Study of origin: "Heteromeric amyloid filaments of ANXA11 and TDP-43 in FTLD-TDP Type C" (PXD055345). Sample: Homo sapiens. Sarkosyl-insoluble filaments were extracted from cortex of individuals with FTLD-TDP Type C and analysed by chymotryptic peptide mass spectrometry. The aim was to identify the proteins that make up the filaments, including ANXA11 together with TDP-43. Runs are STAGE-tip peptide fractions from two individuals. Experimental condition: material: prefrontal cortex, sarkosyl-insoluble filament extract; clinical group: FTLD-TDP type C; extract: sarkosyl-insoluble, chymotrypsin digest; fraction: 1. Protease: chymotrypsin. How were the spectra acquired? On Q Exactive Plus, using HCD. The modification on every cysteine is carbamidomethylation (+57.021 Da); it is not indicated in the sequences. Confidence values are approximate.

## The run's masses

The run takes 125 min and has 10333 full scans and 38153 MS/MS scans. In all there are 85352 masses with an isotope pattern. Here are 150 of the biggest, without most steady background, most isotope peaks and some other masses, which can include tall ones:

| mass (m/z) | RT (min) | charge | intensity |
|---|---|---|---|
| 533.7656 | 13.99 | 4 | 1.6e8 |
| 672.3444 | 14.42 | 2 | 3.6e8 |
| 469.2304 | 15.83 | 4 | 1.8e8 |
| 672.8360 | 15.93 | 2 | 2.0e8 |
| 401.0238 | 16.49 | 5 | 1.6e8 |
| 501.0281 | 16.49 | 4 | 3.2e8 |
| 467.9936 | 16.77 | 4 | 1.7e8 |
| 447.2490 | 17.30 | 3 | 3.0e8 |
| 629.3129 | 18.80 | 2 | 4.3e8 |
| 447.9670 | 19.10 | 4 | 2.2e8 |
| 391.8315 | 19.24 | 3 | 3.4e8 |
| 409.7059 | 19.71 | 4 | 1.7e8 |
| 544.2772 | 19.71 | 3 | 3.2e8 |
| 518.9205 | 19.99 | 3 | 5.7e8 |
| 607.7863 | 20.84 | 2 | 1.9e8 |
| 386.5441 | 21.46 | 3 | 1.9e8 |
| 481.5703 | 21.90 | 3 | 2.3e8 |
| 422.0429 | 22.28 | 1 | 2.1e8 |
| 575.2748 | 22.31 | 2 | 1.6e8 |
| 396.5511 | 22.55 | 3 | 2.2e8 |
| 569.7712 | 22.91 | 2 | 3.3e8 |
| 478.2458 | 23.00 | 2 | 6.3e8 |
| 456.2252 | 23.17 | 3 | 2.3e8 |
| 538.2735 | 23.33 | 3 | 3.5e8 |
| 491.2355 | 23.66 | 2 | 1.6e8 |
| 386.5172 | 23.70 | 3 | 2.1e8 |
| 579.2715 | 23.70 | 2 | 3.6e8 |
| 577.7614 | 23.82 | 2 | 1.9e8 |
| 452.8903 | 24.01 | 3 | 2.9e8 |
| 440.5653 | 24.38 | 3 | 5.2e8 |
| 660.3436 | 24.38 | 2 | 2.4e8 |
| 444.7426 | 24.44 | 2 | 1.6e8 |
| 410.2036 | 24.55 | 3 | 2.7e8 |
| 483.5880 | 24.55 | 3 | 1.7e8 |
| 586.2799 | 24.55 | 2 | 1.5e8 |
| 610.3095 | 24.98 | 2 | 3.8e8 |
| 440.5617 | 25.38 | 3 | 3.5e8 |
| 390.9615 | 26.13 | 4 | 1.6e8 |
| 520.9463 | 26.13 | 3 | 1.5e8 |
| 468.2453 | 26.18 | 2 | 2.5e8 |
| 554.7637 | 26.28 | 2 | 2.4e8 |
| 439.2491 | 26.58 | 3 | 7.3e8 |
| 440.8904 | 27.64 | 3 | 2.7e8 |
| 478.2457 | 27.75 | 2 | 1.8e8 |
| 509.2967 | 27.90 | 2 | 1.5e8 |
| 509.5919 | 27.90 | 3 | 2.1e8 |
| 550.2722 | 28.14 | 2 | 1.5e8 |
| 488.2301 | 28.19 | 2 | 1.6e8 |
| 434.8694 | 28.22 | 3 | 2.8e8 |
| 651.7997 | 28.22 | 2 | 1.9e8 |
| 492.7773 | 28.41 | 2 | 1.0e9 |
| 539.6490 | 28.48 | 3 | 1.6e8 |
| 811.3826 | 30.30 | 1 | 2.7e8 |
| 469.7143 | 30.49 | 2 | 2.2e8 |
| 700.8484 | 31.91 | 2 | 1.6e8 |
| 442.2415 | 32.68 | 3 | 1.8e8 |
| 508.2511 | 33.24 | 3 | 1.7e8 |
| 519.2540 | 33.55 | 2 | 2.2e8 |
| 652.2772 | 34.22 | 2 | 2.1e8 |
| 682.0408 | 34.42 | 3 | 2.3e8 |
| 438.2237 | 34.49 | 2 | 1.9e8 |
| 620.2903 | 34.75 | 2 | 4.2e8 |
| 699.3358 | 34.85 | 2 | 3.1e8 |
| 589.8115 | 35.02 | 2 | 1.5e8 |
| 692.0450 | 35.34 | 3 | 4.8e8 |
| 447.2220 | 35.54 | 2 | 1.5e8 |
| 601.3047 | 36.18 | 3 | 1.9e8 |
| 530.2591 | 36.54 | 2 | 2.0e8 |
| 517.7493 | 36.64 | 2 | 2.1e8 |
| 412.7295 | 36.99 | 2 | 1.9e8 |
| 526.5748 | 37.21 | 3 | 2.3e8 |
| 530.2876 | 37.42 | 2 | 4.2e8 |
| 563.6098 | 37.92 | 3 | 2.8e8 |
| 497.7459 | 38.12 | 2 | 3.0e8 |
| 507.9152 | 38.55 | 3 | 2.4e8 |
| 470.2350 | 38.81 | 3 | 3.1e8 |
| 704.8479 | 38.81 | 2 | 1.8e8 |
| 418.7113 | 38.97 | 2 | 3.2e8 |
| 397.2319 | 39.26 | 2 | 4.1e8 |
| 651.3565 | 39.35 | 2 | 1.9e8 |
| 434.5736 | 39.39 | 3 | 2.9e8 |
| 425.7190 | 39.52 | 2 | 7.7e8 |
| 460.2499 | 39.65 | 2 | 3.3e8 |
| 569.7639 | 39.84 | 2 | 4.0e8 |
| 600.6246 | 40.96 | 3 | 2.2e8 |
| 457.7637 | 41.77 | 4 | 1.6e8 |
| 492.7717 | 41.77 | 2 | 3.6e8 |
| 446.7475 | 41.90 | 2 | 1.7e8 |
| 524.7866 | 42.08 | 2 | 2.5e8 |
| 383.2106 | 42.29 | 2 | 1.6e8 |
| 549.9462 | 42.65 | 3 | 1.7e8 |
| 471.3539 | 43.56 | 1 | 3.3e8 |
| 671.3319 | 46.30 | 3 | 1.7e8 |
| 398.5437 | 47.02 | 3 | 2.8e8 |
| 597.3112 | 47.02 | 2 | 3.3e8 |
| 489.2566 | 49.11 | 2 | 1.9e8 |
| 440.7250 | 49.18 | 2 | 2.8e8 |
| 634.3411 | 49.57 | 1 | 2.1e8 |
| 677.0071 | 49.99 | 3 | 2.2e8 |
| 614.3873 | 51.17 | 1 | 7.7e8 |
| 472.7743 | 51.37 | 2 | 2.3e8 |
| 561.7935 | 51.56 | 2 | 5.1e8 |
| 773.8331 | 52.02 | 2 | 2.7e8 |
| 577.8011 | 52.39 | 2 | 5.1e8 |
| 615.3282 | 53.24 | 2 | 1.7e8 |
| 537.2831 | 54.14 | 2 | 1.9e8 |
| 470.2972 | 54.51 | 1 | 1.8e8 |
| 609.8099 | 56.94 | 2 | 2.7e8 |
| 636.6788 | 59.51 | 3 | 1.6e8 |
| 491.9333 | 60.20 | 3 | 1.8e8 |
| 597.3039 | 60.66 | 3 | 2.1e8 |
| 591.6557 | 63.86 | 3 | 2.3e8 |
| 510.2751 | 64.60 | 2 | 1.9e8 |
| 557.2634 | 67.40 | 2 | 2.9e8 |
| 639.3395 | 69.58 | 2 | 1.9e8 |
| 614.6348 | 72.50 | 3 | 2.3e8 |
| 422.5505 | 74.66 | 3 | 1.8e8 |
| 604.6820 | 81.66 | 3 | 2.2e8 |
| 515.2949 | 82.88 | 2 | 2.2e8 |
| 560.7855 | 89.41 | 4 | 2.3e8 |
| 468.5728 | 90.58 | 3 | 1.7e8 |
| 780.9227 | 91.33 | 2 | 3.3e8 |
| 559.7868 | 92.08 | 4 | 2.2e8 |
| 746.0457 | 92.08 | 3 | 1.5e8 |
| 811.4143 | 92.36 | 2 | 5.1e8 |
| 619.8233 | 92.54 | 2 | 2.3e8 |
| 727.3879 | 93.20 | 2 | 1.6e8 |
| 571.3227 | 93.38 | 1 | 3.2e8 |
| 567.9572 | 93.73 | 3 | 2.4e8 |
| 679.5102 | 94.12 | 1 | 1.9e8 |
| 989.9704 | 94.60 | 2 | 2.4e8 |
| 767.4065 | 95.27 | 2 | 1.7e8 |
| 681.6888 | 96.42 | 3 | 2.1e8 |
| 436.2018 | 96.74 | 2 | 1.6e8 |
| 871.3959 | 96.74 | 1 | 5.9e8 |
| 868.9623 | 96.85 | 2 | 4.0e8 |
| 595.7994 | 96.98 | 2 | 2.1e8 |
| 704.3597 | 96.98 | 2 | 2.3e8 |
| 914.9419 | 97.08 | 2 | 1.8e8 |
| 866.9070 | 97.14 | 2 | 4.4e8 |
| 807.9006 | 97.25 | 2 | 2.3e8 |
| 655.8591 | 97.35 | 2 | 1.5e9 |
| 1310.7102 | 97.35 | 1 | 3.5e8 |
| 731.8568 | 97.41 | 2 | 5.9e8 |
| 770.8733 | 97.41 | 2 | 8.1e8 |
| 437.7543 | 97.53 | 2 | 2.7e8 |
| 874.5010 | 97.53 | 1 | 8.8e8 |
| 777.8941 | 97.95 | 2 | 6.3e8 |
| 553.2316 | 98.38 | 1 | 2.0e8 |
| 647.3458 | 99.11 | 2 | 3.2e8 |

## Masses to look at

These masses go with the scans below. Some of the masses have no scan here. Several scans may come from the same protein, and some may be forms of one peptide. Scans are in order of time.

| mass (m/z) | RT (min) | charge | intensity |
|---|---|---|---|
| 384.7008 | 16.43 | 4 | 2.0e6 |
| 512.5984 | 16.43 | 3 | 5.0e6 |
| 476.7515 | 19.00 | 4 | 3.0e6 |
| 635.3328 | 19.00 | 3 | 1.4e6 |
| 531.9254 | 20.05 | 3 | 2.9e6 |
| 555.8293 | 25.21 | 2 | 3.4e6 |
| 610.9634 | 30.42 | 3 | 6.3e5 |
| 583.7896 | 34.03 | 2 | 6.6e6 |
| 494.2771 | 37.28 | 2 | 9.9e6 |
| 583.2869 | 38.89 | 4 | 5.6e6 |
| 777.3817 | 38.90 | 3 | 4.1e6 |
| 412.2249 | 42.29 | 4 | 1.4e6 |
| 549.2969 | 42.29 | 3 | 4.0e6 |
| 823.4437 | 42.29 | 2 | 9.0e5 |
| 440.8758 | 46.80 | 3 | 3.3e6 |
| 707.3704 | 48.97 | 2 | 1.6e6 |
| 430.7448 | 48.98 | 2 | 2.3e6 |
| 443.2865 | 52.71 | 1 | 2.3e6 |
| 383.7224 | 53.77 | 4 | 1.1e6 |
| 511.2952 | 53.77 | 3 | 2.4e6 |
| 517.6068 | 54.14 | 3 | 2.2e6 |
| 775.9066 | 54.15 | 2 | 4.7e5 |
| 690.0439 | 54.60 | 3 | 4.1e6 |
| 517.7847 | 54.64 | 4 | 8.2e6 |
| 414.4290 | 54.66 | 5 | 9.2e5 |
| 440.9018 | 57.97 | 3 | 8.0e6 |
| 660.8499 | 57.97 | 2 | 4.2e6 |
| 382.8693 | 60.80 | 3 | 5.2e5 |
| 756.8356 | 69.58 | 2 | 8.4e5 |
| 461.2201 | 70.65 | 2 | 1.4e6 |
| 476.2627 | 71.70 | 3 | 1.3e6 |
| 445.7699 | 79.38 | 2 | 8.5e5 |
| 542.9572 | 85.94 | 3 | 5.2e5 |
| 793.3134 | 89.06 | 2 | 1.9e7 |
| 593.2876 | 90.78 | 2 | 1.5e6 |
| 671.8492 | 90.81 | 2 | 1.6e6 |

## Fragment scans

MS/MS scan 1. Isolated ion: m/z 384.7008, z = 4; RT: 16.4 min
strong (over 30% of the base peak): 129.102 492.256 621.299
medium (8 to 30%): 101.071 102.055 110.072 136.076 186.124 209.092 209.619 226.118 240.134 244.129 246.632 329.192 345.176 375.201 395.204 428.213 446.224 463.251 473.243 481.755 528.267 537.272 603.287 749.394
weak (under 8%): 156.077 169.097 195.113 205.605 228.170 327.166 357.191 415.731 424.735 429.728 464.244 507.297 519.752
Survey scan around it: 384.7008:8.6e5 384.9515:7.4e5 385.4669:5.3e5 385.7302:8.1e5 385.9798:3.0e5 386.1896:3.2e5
Top hit: DKTTQNVKEPGRY [0.98]
From: Regulator of G-protein signaling 7 (RGS7, P49802)
Assignments:
101.071 → imm. Q
102.055 → imm. E
136.076 → imm. Y
226.118 → b(2)-H2O
228.170 → internal VK
244.129 → b(2)
246.632 → y(4) 2+
327.166 → b(3)-H2O
345.176 → b(3)
375.201 → y(6) 2+
395.204 → y(3)
415.731 → y(7)-H2O 2+
424.735 → y(7) 2+
428.213 → b(4)-H2O
446.224 → b(4)
473.243 → y(8)-NH3 2+
481.755 → y(8) 2+
492.256 → y(4)
537.272 → y(9)-NH3 2+
603.287 → y(5)-H2O
621.299 → y(5)
749.394 → y(6)

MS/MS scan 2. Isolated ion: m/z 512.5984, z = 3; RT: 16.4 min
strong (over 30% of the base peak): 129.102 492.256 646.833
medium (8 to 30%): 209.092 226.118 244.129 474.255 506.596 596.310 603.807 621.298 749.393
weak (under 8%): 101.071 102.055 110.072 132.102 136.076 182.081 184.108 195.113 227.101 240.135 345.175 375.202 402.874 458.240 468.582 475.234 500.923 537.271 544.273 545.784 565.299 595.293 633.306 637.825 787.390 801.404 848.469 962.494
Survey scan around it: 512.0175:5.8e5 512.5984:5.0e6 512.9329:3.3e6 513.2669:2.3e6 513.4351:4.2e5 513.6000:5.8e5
The same neutral mass as scan 1, at another charge and at about the same time. Shared peaks include that scan's b(2), b(3), y(4), y(5), y(6) and y(6) 2+.
Top hit: DKTTQNVKEPGRY [0.99]
From: Regulator of G-protein signaling 7 (RGS7, P49802)
Assignments:
101.071 → imm. Q
102.055 → imm. E
136.076 → imm. Y
182.081 → y(1)
226.118 → b(2)-H2O
227.101 → b(2)-NH3
244.129 → b(2)
345.175 → b(3)
375.202 → y(6) 2+
474.255 → y(12) 3+
475.234 → y(4)-NH3
492.256 → y(4)
506.596 → precursor-H2O 3+
537.271 → y(9)-NH3 2+
545.784 → y(9) 2+
596.310 → y(10) 2+
621.298 → y(5)
637.825 → y(11)-H2O 2+
646.833 → y(11) 2+
749.393 → y(6)
787.390 → b(7)
848.469 → y(7)
962.494 → y(8)

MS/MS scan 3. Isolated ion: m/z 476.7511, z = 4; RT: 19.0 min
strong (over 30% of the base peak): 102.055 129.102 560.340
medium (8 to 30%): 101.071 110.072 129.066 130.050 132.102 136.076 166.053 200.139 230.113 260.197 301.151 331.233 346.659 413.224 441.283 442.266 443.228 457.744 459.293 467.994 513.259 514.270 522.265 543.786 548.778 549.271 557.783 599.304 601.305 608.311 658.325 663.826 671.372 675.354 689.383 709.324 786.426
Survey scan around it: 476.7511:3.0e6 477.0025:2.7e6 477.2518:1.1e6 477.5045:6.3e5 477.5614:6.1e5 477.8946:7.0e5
Top hit: QRASASGKGAEATETQAKL [0.95]
From: Transforming growth factor-beta receptor-associated protein 1 (TGFBRAP1, Q8WUH2)
Assignments:
101.071 → a(1)
102.055 → imm. E
129.066 → internal GA
132.102 → y(1)
200.139 → internal AK
230.113 → internal TQ
260.197 → y(2)
301.151 → internal TQA
331.233 → y(3)
413.224 → b(9)-H2O 2+
441.283 → y(4)-H2O
442.266 → y(4)-NH3
457.744 → b(10) 2+
459.293 → y(4)
513.259 → b(11)-H2O 2+
514.270 → b(5)
522.265 → b(11) 2+
548.778 → b(12)-H2O 2+
549.271 → b(12)-NH3 2+
557.783 → b(12) 2+
560.340 → y(5)
599.304 → b(13)-H2O 2+
601.305 → b(6)
608.311 → b(13) 2+
658.325 → b(7)
663.826 → b(14)-H2O 2+
671.372 → y(6)-H2O
689.383 → y(6)
786.426 → b(8)

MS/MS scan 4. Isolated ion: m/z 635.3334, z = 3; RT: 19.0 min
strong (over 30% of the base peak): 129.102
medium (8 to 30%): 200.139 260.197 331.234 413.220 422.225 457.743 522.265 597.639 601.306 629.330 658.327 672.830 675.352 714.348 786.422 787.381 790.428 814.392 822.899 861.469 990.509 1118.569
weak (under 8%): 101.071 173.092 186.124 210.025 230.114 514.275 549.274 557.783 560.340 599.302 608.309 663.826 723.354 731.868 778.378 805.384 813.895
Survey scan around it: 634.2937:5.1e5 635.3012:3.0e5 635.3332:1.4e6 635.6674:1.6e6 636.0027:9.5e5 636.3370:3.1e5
Same neutral mass as scan 3, in a different charge state and at about the same time. Recurring here: that scan's b(8), b(10) 2+, b(11) 2+, b(12) 2+, b(13) 2+, y(2), y(3) and y(5).
Top hit: QRASASGKGAEATETQAKL [0.95]; RQASASGKGAEATETQAKL [0.05]
From: Transforming growth factor-beta receptor-associated protein 1 (TGFBRAP1, Q8WUH2)
Assignments for the first candidate:
101.071 → a(1)
173.092 → internal AT
186.124 → internal GK
200.139 → internal AK
230.114 → internal TQ
260.197 → y(2)
331.234 → y(3)
413.220 → b(9)-H2O 2+
422.225 → b(9) 2+
457.743 → b(10) 2+
514.275 → b(5)
522.265 → b(11) 2+
549.274 → b(12)-NH3 2+
557.783 → b(12) 2+
560.340 → y(5)
599.302 → b(13)-H2O 2+
601.306 → b(6)
608.309 → b(13) 2+
629.330 → precursor-H2O 3+
658.327 → b(7)
663.826 → b(14)-H2O 2+
672.830 → b(14) 2+
714.348 → b(15)-H2O 2+
723.354 → b(15) 2+
778.378 → b(16)-H2O 2+
786.422 → b(8)
787.381 → b(16) 2+
790.428 → y(7)
813.895 → b(17)-H2O 2+
814.392 → b(17)-NH3 2+
822.899 → b(17) 2+
861.469 → y(8)
990.509 → y(9)
1118.569 → y(11)

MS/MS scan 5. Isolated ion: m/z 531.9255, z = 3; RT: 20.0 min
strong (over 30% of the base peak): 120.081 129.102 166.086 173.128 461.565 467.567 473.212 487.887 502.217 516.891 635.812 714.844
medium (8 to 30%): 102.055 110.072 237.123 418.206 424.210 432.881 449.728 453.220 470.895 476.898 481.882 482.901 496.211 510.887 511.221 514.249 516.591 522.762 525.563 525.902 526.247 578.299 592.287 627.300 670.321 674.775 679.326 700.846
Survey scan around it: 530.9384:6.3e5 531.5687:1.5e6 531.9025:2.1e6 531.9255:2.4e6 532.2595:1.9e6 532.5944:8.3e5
Top hit: RNIRDNEEKDSAF [0.98]
From: Transportin-1 (TNPO1, Q92973) (or a close relative)
Assignments:
102.055 → imm. E
120.081 → imm. F
166.086 → y(1)
237.123 → y(2)
449.728 → b(7) 2+
502.217 → internal EEKD
514.249 → b(8) 2+
526.247 → precursor-NH3 3+
578.299 → b(9) 2+
627.300 → b(10)-NH3 2+
635.812 → b(10) 2+
670.321 → b(11)-H2O 2+
679.326 → b(11) 2+
714.844 → b(12) 2+

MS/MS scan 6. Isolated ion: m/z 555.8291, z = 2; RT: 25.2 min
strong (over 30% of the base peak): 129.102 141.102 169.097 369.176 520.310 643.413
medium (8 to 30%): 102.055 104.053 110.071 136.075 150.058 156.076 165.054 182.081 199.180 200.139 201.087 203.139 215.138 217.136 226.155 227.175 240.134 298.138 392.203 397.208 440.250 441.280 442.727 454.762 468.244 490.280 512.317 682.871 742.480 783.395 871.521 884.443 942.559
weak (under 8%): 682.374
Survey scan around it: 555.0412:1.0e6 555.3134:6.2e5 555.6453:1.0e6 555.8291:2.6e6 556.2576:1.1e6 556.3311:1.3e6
Top hit: APAEVPKSKAL [0.99]
From: Aldo-keto reductase family 1 member C1 (AKR1C1, Q04828) (or a close relative)
Assignments:
102.055 → imm. E
141.102 → a(2)
169.097 → b(2)
200.139 → internal KA
201.087 → internal AE
203.139 → y(2)
226.155 → internal PK
240.134 → b(3)
298.138 → internal PAE
369.176 → b(4)
397.208 → internal PAEV
440.250 → a(5)
441.280 → internal PKSK
454.762 → b(9) 2+
468.244 → b(5)
490.280 → b(10) 2+
512.317 → internal PKSKA
520.310 → y(10) 2+
643.413 → y(6)
742.480 → y(7)
871.521 → y(8)
942.559 → y(9)

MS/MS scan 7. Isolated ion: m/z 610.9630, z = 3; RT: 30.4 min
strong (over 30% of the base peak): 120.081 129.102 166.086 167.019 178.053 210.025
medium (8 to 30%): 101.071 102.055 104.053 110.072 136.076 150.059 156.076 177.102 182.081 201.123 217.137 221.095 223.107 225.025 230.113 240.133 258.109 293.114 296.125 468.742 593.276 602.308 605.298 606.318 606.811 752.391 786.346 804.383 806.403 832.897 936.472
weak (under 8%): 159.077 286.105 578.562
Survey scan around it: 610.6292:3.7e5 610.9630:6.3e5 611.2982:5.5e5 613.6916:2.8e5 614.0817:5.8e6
Top hit: KEGYMEKTGPKQTEGF isolated at M+1 [0.60]; other [0.40]
From: Arf-GAP with dual PH domain-containing protein 1 (ADAP1, O75689), if the peptide is right
Assignments:
101.071 → imm. Q
102.055 → imm. E
104.053 → imm. M
120.081 → imm. F
136.076 → imm. Y
166.086 → y(1)
223.107 → y(2)
240.133 → b(2)-H2O
602.308 → y(11)-H2O 2+
804.383 → b(14) 2+
806.403 → y(7)
832.897 → b(15) 2+

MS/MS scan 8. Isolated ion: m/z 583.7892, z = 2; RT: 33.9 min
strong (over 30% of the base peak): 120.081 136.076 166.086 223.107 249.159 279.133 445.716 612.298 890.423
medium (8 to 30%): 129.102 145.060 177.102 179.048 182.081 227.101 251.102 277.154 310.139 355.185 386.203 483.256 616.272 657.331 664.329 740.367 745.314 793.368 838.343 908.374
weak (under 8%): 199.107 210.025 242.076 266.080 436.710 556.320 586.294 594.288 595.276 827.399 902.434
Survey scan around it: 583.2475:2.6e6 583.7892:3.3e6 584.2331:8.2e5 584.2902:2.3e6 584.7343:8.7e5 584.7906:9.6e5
Top hit: IYPEKQEPY [0.99]
From: Arf-GAP with dual PH domain-containing protein 1 (ADAP1, O75689)
Assignments:
136.076 → imm. Y
182.081 → y(1)
199.107 → internal PE-CO
227.101 → internal PE
249.159 → a(2)
277.154 → b(2)
279.133 → y(2)
386.203 → internal EKQ
436.710 → y(7)-H2O 2+
445.716 → y(7) 2+
483.256 → internal PEKQ
612.298 → internal PEKQE
664.329 → y(5)
793.368 → y(6)
890.423 → y(7)

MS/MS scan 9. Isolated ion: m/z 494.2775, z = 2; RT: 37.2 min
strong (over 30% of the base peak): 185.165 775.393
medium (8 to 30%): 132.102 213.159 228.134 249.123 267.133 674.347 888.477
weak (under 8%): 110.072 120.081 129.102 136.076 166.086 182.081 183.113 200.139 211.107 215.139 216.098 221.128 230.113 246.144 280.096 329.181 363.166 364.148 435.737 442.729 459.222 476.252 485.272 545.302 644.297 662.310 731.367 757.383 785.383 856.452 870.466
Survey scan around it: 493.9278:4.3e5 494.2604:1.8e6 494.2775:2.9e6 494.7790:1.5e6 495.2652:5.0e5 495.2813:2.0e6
Top hit: VLTEREGAL [0.99]
From: Arf-GAP with dual PH domain-containing protein 1 (ADAP1, O75689)
Assignments:
132.102 → y(1)
185.165 → a(2)
213.159 → b(2)
215.139 → internal LT
435.737 → y(8)-H2O 2+
485.272 → precursor-H2O 2+
545.302 → y(5)
674.347 → y(6)
757.383 → y(7)-H2O
775.393 → y(7)
856.452 → b(8)
870.466 → y(8)-H2O
888.477 → y(8)

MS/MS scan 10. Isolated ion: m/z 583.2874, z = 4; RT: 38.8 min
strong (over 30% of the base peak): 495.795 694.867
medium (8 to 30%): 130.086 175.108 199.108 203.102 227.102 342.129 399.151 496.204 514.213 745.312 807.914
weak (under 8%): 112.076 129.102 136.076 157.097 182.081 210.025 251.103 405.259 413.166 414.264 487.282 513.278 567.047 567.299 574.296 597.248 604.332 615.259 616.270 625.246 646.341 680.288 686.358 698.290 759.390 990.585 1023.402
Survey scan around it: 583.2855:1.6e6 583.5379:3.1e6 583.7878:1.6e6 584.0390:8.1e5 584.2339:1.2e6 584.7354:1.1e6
Top hit: TTPEDATPEPGEDPRVTRAKY [0.90]
From: Guanine nucleotide-binding protein G(s) subunit alpha isoforms short (GNAS, P63092)
Assignments:
136.076 → imm. Y
175.108 → a(2)
182.081 → y(1)
199.108 → internal TP
203.102 → b(2)
227.102 → internal PE
342.129 → internal PED
399.151 → internal PGED
413.166 → internal PEDA
487.282 → y(8)-NH3 2+
495.795 → y(8) 2+
496.204 → internal PGEDP
514.213 → internal PEDAT
597.248 → b(6)-H2O
615.259 → b(6)
625.246 → internal PEPGED
646.341 → y(11) 2+
686.358 → y(12)-NH3 2+
694.867 → y(12) 2+
759.390 → y(13) 2+
807.914 → y(14) 2+
990.585 → y(8)

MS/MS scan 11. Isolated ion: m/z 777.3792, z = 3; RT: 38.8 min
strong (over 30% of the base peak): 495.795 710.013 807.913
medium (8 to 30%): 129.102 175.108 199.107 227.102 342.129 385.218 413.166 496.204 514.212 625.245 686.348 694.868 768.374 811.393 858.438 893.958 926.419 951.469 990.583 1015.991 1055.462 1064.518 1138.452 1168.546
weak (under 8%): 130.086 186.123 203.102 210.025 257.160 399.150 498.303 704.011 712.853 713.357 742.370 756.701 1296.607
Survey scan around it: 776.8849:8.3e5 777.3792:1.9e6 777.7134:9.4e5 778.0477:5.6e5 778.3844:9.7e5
Same neutral mass as scan 10, in a different charge state and at about the same time. Recurring here: scan 10's b(2), y(8), y(8) 2+, y(12) 2+ and y(14) 2+.
Top hit: TTPEDATPEPGEDPRVTRAKY [0.90]
From: Guanine nucleotide-binding protein G(s) subunit alpha isoforms short (GNAS, P63092)
Assignments:
175.108 → a(2)
199.107 → internal TP
203.102 → b(2)
227.102 → internal PE
342.129 → internal PED
399.150 → internal PGED
413.166 → internal PEDA
495.795 → y(8) 2+
496.204 → internal PGEDP
514.212 → internal PEDAT
625.245 → internal PEPGED
686.348 → y(12)-NH3 2+
694.868 → y(12) 2+
710.013 → y(19) 3+
807.913 → y(14) 2+
858.438 → y(15) 2+
893.958 → y(16) 2+
951.469 → y(17) 2+
990.583 → y(8)
1015.991 → y(18) 2+
1064.518 → y(19) 2+
Likely also present: AGKQLEDGRTLSDY [z=2] - b(3) 257.160, b(4) 385.218, b(5) 498.303, b(7) 742.370, y(7) 811.393, y(8) 926.419, y(9) 1055.462, y(10) 1168.546, y(11) 1296.607

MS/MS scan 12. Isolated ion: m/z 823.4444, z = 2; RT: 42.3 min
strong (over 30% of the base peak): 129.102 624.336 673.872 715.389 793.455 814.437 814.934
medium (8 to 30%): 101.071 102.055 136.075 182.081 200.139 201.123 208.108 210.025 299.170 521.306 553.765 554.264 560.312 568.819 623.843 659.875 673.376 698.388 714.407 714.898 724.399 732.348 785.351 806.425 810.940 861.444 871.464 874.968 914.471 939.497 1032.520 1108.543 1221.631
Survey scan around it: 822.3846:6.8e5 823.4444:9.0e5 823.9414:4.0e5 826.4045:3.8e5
Top hit: QPAKIGHPHGLQVTY [0.90]
From: Arf-GAP with dual PH domain-containing protein 1 (ADAP1, O75689)
Assignments:
101.071 → a(1)
136.075 → imm. Y
182.081 → y(1)
200.139 → internal AK
201.123 → internal VT
208.108 → b(2)-H2O
299.170 → internal GLQ
521.306 → b(5)-NH3
568.819 → b(11) 2+
623.843 → b(12)-H2O 2+
624.336 → b(12)-NH3 2+
673.376 → b(13)-H2O 2+
673.872 → b(13)-NH3 2+
714.407 → b(7)-H2O
715.389 → b(7)-NH3
724.399 → b(14)-NH3 2+
814.437 → precursor-H2O 2+
814.934 → precursor-NH3 2+
914.471 → y(8)
1108.543 → y(10)
1221.631 → y(11)

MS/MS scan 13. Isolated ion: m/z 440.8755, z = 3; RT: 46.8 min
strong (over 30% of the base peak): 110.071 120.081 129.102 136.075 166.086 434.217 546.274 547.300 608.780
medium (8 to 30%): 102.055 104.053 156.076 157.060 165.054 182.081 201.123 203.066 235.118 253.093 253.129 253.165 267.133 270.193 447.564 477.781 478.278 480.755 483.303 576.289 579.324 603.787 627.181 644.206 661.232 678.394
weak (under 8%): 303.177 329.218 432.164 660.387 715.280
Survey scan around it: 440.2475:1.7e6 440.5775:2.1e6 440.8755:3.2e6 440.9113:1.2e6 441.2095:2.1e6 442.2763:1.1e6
Top hit: NDCRDIIQRM [0.99]
From: Guanine nucleotide-binding protein G(s) subunit alpha isoforms short (GNAS, P63092) (or a close relative)
Assignments:
104.053 → imm. M
432.164 → internal DCR
434.217 → y(3)
546.274 → y(8) 2+
547.300 → y(4)
603.787 → y(9) 2+
644.206 → b(5)-NH3
660.387 → y(5)
661.232 → b(5)

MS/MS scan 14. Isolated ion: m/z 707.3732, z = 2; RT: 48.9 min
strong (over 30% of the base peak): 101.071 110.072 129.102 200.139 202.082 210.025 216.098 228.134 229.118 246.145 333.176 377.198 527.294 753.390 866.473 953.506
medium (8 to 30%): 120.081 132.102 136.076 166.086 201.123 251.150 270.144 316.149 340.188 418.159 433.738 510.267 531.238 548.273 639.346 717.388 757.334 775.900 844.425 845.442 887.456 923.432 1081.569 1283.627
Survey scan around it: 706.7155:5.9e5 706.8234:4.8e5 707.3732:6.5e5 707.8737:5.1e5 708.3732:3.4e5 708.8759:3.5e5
Top hit: VTMPPINLTNSNL [0.99]
From: Cyclin-dependent kinase-like 3 (CDKL3, Q8IVW4)
Assignments:
132.102 → y(1)
201.123 → b(2)
228.134 → y(2)-H2O
229.118 → y(2)-NH3
246.145 → y(2)
316.149 → y(3)-NH3
333.176 → y(3)
531.238 → y(5)-NH3
548.273 → y(5)
639.346 → b(6)
753.390 → b(7)
866.473 → b(8)
1081.569 → b(10)

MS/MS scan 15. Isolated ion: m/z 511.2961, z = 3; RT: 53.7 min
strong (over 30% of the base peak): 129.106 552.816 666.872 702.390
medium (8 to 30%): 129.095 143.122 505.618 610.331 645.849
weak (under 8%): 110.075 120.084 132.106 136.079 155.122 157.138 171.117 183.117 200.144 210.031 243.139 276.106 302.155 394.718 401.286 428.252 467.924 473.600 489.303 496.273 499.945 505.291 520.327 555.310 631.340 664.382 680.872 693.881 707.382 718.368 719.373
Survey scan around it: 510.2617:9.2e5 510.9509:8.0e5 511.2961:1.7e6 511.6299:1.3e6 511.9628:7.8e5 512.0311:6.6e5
Top hit: KAIDGLNRNVRYL [0.99]
From: Aldo-keto reductase family 1 member C1 (AKR1C1, Q04828) (or a close relative)
Assignments:
243.139 → b(5) 2+
428.252 → b(4)
505.291 → precursor-H2O 3+
505.618 → precursor-NH3 3+
552.816 → y(9) 2+
610.331 → y(10) 2+
664.382 → y(5)
666.872 → y(11) 2+
693.881 → y(12)-NH3 2+
702.390 → y(12) 2+

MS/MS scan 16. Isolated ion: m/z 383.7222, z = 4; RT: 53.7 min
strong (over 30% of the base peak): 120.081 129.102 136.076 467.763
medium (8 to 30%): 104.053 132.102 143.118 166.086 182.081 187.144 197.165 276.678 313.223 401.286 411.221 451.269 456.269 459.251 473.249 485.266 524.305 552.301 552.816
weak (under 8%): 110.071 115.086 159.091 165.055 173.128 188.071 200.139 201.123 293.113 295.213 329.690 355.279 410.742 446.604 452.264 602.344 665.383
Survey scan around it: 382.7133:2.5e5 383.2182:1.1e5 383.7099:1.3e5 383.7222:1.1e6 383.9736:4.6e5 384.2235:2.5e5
Top hit: KAIDGLNRNVRYL [0.99]
From: Aldo-keto reductase family 1 member C1 (AKR1C1, Q04828) (or a close relative)
Assignments:
132.102 → y(1)
136.076 → imm. Y
200.139 → b(2)
295.213 → b(3)-H2O
313.223 → b(3)
410.742 → y(6) 2+
411.221 → b(4)-NH3
451.269 → y(3)
459.251 → y(7)-NH3 2+
467.763 → y(7) 2+
485.266 → b(5)
524.305 → y(8) 2+
552.816 → y(9) 2+

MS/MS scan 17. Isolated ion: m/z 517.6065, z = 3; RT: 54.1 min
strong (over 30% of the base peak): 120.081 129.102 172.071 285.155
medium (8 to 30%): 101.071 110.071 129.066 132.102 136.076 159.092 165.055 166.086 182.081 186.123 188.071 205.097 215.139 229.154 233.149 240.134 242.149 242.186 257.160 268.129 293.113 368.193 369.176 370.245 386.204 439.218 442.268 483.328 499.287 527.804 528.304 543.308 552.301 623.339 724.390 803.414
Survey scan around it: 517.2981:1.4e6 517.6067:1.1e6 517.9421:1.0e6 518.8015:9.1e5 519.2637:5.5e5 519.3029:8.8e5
Top hit: AGKILNDDTALKEY [0.99]
From: UV excision repair protein RAD23 homolog B (RAD23B, P54727)
Assignments:
101.071 → a(2)
120.081 → b(3)-H2O 2+
129.066 → b(2)
136.076 → imm. Y
182.081 → y(1)
240.134 → b(3)-NH3
257.160 → b(3)
293.113 → y(2)-H2O
370.245 → b(4)
439.218 → y(3)
442.268 → internal ALKE
483.328 → b(5)
552.301 → y(4)
623.339 → y(5)
724.390 → y(6)

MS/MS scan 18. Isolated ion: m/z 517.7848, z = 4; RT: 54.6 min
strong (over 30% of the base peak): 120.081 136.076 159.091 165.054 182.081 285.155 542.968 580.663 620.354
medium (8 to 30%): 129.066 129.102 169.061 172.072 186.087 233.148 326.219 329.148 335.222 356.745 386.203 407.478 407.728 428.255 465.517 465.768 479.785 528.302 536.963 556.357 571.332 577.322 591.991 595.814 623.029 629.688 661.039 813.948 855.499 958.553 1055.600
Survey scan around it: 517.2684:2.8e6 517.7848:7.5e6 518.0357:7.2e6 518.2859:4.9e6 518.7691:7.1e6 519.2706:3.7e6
Top hit: AIRSKIADGSVKREDIFY [0.90]
From: Aldo-keto reductase family 1 member C1 (AKR1C1, Q04828) (or a close relative)
Assignments:
120.081 → imm. F
136.076 → imm. Y
182.081 → y(1)
326.219 → b(6)-H2O 2+
329.148 → y(2)
335.222 → b(6) 2+
386.203 → y(9) 3+
428.255 → b(4)
542.968 → b(15) 3+
556.357 → b(5)
580.663 → b(16) 3+
629.688 → b(17) 3+
813.948 → b(15) 2+
855.499 → b(8)

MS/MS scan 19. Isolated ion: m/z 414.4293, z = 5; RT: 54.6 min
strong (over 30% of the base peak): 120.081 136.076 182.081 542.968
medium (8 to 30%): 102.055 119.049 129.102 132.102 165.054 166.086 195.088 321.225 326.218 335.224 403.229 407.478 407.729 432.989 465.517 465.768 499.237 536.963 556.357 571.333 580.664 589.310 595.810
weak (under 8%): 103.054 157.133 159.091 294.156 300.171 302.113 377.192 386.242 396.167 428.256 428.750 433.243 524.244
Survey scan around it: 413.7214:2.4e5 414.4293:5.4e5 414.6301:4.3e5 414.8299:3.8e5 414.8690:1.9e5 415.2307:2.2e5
Same neutral mass as scan 18, in a different charge state and at about the same time. The peaks in common include that scan's b(5), b(6) 2+, b(15) 3+, b(16) 3+ and y(1).
Top hit: AIRSKIADGSVKREDIFY [0.90]
From: Aldo-keto reductase family 1 member C1 (AKR1C1, Q04828) (or a close relative)
Assignments:
102.055 → imm. E
120.081 → imm. F
136.076 → imm. Y
157.133 → a(2)
182.081 → y(1)
326.218 → b(6)-H2O 2+
335.224 → b(6) 2+
542.968 → b(15) 3+
556.357 → b(5)
580.664 → b(16) 3+

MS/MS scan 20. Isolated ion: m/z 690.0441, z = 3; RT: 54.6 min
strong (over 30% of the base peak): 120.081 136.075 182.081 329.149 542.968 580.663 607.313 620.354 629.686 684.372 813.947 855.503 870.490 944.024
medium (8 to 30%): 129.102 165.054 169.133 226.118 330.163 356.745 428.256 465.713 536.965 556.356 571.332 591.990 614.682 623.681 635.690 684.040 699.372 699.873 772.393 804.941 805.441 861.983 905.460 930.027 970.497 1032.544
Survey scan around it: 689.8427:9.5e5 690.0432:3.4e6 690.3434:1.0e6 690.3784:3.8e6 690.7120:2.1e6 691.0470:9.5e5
Same neutral mass as scan 18, in a different charge state and at about the same time. Shared peaks include scan 18's b(4), b(5), b(8), b(15) 2+, y(1) and y(2).
Top hit: AIRSKIADGSVKREDIFY [0.90]
From: Aldo-keto reductase family 1 member C1 (AKR1C1, Q04828) (or a close relative)
Assignments:
120.081 → imm. F
136.075 → imm. Y
182.081 → y(1)
329.149 → y(2)
428.256 → b(4)
556.356 → b(5)
607.313 → y(10) 2+
684.040 → precursor-H2O 3+
684.372 → precursor-NH3 3+
804.941 → b(15)-H2O 2+
805.441 → b(15)-NH3 2+
813.947 → b(15) 2+
855.503 → b(8)
861.983 → b(16)-NH3 2+
870.490 → b(16) 2+
944.024 → b(17) 2+
970.497 → y(7)

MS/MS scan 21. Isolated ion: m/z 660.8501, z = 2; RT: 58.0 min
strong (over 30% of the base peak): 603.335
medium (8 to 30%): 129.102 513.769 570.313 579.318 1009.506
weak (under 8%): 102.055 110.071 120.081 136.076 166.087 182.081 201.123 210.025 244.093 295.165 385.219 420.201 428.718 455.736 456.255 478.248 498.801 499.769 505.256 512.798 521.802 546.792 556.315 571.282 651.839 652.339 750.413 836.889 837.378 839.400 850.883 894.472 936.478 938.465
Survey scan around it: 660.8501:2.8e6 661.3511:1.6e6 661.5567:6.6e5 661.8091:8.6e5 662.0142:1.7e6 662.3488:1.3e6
Top hit: DLRADREVAIY [0.99]
From: Guanine nucleotide-binding protein subunit beta-5 (GNB5, O14775)
Assignments:
102.055 → imm. E
136.076 → imm. Y
182.081 → y(1)
201.123 → a(2)
295.165 → y(2)
385.219 → b(3)
420.201 → b(7)-NH3 2+
428.718 → b(7) 2+
456.255 → b(4)
478.248 → b(8) 2+
505.256 → b(9)-NH3 2+
513.769 → b(9) 2+
546.792 → y(9) 2+
570.313 → b(10) 2+
571.282 → b(5)
603.335 → y(10) 2+
651.839 → precursor-H2O 2+
652.339 → precursor-NH3 2+
750.413 → y(6)
839.400 → b(7)-NH3
936.478 → y(8)
938.465 → b(8)-NH3
1009.506 → b(9)-NH3

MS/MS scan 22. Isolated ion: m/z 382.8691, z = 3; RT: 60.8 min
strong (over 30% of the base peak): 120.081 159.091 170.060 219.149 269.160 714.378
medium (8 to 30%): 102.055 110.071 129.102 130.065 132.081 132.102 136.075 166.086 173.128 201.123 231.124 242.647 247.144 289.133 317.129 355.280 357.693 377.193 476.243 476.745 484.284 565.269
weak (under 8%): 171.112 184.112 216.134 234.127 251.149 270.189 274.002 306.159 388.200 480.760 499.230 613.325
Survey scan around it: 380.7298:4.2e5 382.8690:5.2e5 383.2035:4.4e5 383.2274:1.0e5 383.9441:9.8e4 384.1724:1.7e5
Top hit: WFVTESKHL [0.99]
From: Disco-interacting protein 2 homolog C (DIP2C, Q9Y2E4)
Assignments:
102.055 → imm. E
110.071 → imm. H
120.081 → imm. F
132.102 → y(1)
159.091 → imm. W
173.128 → internal VT-CO
201.123 → internal VT
216.134 → internal SK
219.149 → internal FV-CO
242.647 → y(4) 2+
247.144 → internal FV
251.149 → y(2)-H2O
269.160 → y(2)
306.159 → a(2)
357.693 → y(6) 2+
377.193 → precursor-NH3 3+
480.760 → y(8) 2+
484.284 → y(4)
613.325 → y(5)
714.378 → y(6)

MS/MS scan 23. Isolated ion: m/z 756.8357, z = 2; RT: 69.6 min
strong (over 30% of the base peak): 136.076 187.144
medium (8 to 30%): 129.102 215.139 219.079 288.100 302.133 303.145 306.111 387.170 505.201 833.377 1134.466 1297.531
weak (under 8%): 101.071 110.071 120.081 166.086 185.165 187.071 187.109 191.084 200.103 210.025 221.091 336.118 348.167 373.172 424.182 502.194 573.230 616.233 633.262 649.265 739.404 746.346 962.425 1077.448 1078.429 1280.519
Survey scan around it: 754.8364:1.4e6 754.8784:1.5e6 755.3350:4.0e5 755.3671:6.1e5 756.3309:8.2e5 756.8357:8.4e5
Top hit: TIYGDESLQSDHF isolated at M+1 [0.99]
From: Disco-interacting protein 2 homolog C (DIP2C, Q9Y2E4)
Assignments:
101.071 → imm. Q
110.071 → imm. H
120.081 → imm. F
136.076 → imm. Y
166.086 → y(1)
187.144 → a(2)
215.139 → b(2)
221.091 → internal YG
303.145 → y(2)
336.118 → internal YGD
505.201 → y(4)
616.233 → y(5)-NH3
633.262 → y(5)
649.265 → y(11) 2+
746.346 → y(6)
833.377 → y(7)
962.425 → y(8)
1077.448 → y(9)
1134.466 → y(10)
1297.531 → y(11)

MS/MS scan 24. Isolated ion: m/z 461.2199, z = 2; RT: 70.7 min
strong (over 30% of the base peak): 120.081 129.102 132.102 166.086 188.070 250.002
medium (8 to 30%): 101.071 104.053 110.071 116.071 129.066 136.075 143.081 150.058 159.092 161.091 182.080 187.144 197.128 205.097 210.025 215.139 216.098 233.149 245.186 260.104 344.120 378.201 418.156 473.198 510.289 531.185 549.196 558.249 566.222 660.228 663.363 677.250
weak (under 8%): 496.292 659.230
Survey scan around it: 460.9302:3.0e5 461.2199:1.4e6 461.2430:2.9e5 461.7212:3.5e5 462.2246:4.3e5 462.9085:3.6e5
Top hit: TNSDMQIL [0.99]
From: Guanine nucleotide-binding protein subunit beta-5 (GNB5, O14775)
Assignments:
101.071 → imm. Q
104.053 → imm. M
132.102 → y(1)
216.098 → b(2)
245.186 → y(2)
418.156 → b(4)
531.185 → b(5)-H2O
549.196 → b(5)
660.228 → b(6)-NH3
677.250 → b(6)

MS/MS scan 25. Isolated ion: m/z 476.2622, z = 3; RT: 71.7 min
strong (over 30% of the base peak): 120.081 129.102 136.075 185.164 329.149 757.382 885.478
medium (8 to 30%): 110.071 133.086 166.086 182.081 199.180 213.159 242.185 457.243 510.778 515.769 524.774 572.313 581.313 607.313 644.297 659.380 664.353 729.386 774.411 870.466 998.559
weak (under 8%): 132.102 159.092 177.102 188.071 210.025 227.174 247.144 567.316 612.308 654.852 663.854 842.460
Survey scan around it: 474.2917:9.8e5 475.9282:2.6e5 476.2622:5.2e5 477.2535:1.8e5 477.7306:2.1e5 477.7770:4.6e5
Top hit: VLTEREGALKYF isolated at M+1 [0.90]
From: Arf-GAP with dual PH domain-containing protein 1 (ADAP1, O75689)
Assignments:
120.081 → imm. F
136.075 → imm. Y
166.086 → y(1)
185.164 → a(2)
213.159 → b(2)
242.185 → internal LK
329.149 → y(2)
457.243 → y(3)
607.313 → y(10) 2+
654.852 → y(11)-H2O 2+
663.854 → y(11) 2+
664.353 → y(11) 2+ isotope

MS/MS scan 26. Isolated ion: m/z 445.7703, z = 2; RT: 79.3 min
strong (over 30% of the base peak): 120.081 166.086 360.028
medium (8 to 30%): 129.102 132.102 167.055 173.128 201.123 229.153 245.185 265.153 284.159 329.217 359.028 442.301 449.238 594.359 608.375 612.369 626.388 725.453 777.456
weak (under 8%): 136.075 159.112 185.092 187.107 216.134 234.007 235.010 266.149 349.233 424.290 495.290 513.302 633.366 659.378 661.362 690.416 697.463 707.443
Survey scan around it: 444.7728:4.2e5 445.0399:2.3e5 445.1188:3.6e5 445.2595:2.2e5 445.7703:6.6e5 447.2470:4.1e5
Top hit: LSKIPSVF [0.99]
From: Regulator of G-protein signaling 7 (RGS7, P49802)
Assignments:
120.081 → imm. F
159.112 → internal SV-CO
166.086 → y(1)
173.128 → a(2)
185.092 → internal PS
187.107 → internal SV
201.123 → b(2)
216.134 → internal SK
265.153 → y(2)
266.149 → internal PSV-H2O
284.159 → internal PSV
329.217 → b(3)
424.290 → b(4)-H2O
442.301 → b(4)
449.238 → y(4)
608.375 → b(6)-H2O
626.388 → b(6)
690.416 → y(6)
697.463 → a(7)
707.443 → b(7)-H2O
725.453 → b(7)

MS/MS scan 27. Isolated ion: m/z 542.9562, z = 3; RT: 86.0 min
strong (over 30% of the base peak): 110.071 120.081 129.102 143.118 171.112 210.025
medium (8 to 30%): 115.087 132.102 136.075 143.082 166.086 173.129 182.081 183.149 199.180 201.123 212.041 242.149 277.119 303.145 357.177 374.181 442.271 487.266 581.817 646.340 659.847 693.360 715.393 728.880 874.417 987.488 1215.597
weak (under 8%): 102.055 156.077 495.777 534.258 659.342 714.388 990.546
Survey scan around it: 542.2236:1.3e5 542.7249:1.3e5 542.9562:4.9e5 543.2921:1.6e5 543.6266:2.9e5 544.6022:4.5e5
Top hit: AVAAVDLLNRHATEF [0.90]
From: Transforming growth factor-beta receptor-associated protein 1 (TGFBRAP1, Q8WUH2)
Assignments:
102.055 → imm. E
110.071 → imm. H
115.087 → internal AA-CO
120.081 → imm. F
143.082 → internal AA
143.118 → a(2)
166.086 → y(1)
171.112 → b(2)
242.149 → b(3)
277.119 → y(2)-H2O
357.177 → internal AAVD
693.360 → y(12) 2+
728.880 → y(13) 2+
874.417 → y(7)
987.488 → y(8)
1215.597 → y(10)

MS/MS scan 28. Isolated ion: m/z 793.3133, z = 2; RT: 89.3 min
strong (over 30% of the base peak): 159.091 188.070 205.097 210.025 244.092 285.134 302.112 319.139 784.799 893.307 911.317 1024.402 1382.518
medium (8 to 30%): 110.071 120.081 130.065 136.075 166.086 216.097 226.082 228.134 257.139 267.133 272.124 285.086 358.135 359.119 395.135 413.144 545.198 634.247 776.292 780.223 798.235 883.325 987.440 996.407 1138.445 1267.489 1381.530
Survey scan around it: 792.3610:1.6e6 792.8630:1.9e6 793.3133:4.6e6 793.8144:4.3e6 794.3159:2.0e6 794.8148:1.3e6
Top hit: unidentified

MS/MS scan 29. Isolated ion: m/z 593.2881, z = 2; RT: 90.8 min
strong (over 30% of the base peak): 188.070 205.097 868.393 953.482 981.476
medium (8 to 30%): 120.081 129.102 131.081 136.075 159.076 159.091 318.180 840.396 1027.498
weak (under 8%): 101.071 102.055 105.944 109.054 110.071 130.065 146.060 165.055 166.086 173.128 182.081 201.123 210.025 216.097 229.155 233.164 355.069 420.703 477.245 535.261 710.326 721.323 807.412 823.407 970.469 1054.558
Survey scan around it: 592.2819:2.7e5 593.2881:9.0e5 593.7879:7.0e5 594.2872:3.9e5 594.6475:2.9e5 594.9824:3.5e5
Top hit: SAGYREGFLW [0.99]
From: Arf-GAP with dual PH domain-containing protein 1 (ADAP1, O75689)
Assignments:
102.055 → imm. E
120.081 → imm. F
131.081 → a(2)
136.075 → imm. Y
159.076 → b(2)
159.091 → imm. W
205.097 → y(1)
216.097 → b(3)
318.180 → y(2)
535.261 → b(5)
721.323 → b(7)
807.412 → y(6)
840.396 → a(8)
868.393 → b(8)
953.482 → a(9)
970.469 → y(7)
981.476 → b(9)
1027.498 → y(8)

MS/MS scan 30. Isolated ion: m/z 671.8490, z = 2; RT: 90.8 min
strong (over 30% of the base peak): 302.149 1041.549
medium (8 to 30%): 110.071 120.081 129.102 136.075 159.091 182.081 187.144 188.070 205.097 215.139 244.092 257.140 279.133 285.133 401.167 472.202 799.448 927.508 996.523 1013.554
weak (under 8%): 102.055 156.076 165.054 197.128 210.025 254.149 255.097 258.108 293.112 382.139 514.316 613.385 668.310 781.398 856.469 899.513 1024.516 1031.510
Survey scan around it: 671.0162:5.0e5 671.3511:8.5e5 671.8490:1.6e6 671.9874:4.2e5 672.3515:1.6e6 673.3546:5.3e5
Top hit: RMLIVADGANPW [0.99]
From: Disco-interacting protein 2 homolog C (DIP2C, Q9Y2E4) (or a close relative)
Assignments:
159.091 → imm. W
205.097 → y(1)
244.092 → internal ADG
302.149 → y(2)
514.316 → b(4)
613.385 → b(5)
799.448 → b(7)
856.469 → b(8)
899.513 → a(9)
927.508 → b(9)
1013.554 → a(10)
1024.516 → b(10)-NH3
1041.549 → b(10)

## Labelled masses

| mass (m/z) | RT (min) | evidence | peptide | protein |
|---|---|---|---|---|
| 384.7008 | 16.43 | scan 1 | DKTTQNVKEPGRY | RGS7 |
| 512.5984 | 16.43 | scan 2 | DKTTQNVKEPGRY | RGS7 |
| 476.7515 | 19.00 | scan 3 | QRASASGKGAEATETQAKL | TGFBRAP1 |
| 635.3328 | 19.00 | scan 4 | QRASASGKGAEATETQAKL | TGFBRAP1 |
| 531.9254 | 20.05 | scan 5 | RNIRDNEEKDSAF | TNPO1 (or a close relative) |
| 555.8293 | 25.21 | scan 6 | APAEVPKSKAL | AKR1C1 (or a close relative) |
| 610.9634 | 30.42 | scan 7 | KEGYMEKTGPKQTEGF isolated at M+1 (uncertain) | ADAP1, if the peptide is right |
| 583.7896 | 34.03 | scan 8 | IYPEKQEPY | ADAP1 |
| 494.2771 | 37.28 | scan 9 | VLTEREGAL | ADAP1 |
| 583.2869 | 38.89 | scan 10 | TTPEDATPEPGEDPRVTRAKY | GNAS |
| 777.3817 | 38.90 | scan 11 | TTPEDATPEPGEDPRVTRAKY | GNAS |
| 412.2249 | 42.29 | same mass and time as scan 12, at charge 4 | QPAKIGHPHGLQVTY | ADAP1 |
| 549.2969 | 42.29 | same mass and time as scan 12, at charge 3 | QPAKIGHPHGLQVTY | ADAP1 |
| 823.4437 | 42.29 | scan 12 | QPAKIGHPHGLQVTY | ADAP1 |
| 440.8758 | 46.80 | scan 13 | NDCRDIIQRM | GNAS (or a close relative) |
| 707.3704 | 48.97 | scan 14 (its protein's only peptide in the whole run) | VTMPPINLTNSNL | CDKL3 (rests on one peptide) |
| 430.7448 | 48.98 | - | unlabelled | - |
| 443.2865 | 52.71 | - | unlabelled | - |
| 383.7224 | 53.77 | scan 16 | KAIDGLNRNVRYL | AKR1C1 (or a close relative) |
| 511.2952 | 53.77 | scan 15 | KAIDGLNRNVRYL | AKR1C1 (or a close relative) |
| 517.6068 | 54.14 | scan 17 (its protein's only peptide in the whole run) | AGKILNDDTALKEY | RAD23B (rests on one peptide) |
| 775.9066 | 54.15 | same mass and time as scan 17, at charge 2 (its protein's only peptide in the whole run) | AGKILNDDTALKEY | RAD23B (rests on one peptide) |
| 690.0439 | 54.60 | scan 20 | AIRSKIADGSVKREDIFY | AKR1C1 (or a close relative) |
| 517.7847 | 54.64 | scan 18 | AIRSKIADGSVKREDIFY | AKR1C1 (or a close relative) |
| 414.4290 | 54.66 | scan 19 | AIRSKIADGSVKREDIFY | AKR1C1 (or a close relative) |
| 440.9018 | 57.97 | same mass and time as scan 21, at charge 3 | DLRADREVAIY | GNB5 |
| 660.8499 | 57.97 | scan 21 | DLRADREVAIY | GNB5 |
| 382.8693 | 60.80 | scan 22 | WFVTESKHL | DIP2C |
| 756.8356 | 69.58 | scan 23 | TIYGDESLQSDHF isolated at M+1 | DIP2C |
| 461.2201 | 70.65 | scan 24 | TNSDMQIL | GNB5 |
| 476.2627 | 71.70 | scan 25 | VLTEREGALKYF isolated at M+1 | ADAP1 |
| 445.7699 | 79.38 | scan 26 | LSKIPSVF | RGS7 |
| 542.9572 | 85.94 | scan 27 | AVAAVDLLNRHATEF | TGFBRAP1 |
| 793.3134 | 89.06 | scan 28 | unlabelled | - |
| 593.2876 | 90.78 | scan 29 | SAGYREGFLW | ADAP1 |
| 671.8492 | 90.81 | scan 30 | RMLIVADGANPW | DIP2C (or a close relative) |

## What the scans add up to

- Scans 1, 2 and 26: 2 peptides of Regulator of G-protein signaling 7 (RGS7, P49802). These scans cover residues 50-57 and 405-417 of its 495 residues.
- Scans 3, 4 and 27: 2 peptides of Transforming growth factor-beta receptor-associated protein 1 (TGFBRAP1, Q8WUH2). These scans cover residues 623-641 and 734-748 of its 860 residues.
- Scans 6, 15, 16, 18, 19 and 20: 3 peptides of Aldo-keto reductase family 1 member C1 (AKR1C1, Q04828). These scans cover residues 25-35, 64-81 and 294-306 of its 323 residues. Each could also come from a close relative.
- Scans 8, 9, 12, 25 and 29: 5 peptides of Arf-GAP with dual PH domain-containing protein 1 (ADAP1, O75689). These scans cover residues 119-137, 152-163 and 185-199 of its 374 residues. Scan 7 may belong here too.
- Scans 10, 11 and 13: 2 peptides of Guanine nucleotide-binding protein G(s) subunit alpha isoforms short (GNAS, P63092). These scans cover residues 319-339 and 377-386 of its 394 residues. 1 of the peptides could also come from a close relative.
- Scans 21 and 24: 2 peptides of Guanine nucleotide-binding protein subunit beta-5 (GNB5, O14775). These scans cover residues 204-211 and 309-319 of its 395 residues.
- Scans 22, 23 and 30: 3 peptides of Disco-interacting protein 2 homolog C (DIP2C, Q9Y2E4). These scans cover residues 468-476, 615-626 and 1387-1399 of its 1556 residues. 1 of the peptides could also come from a close relative.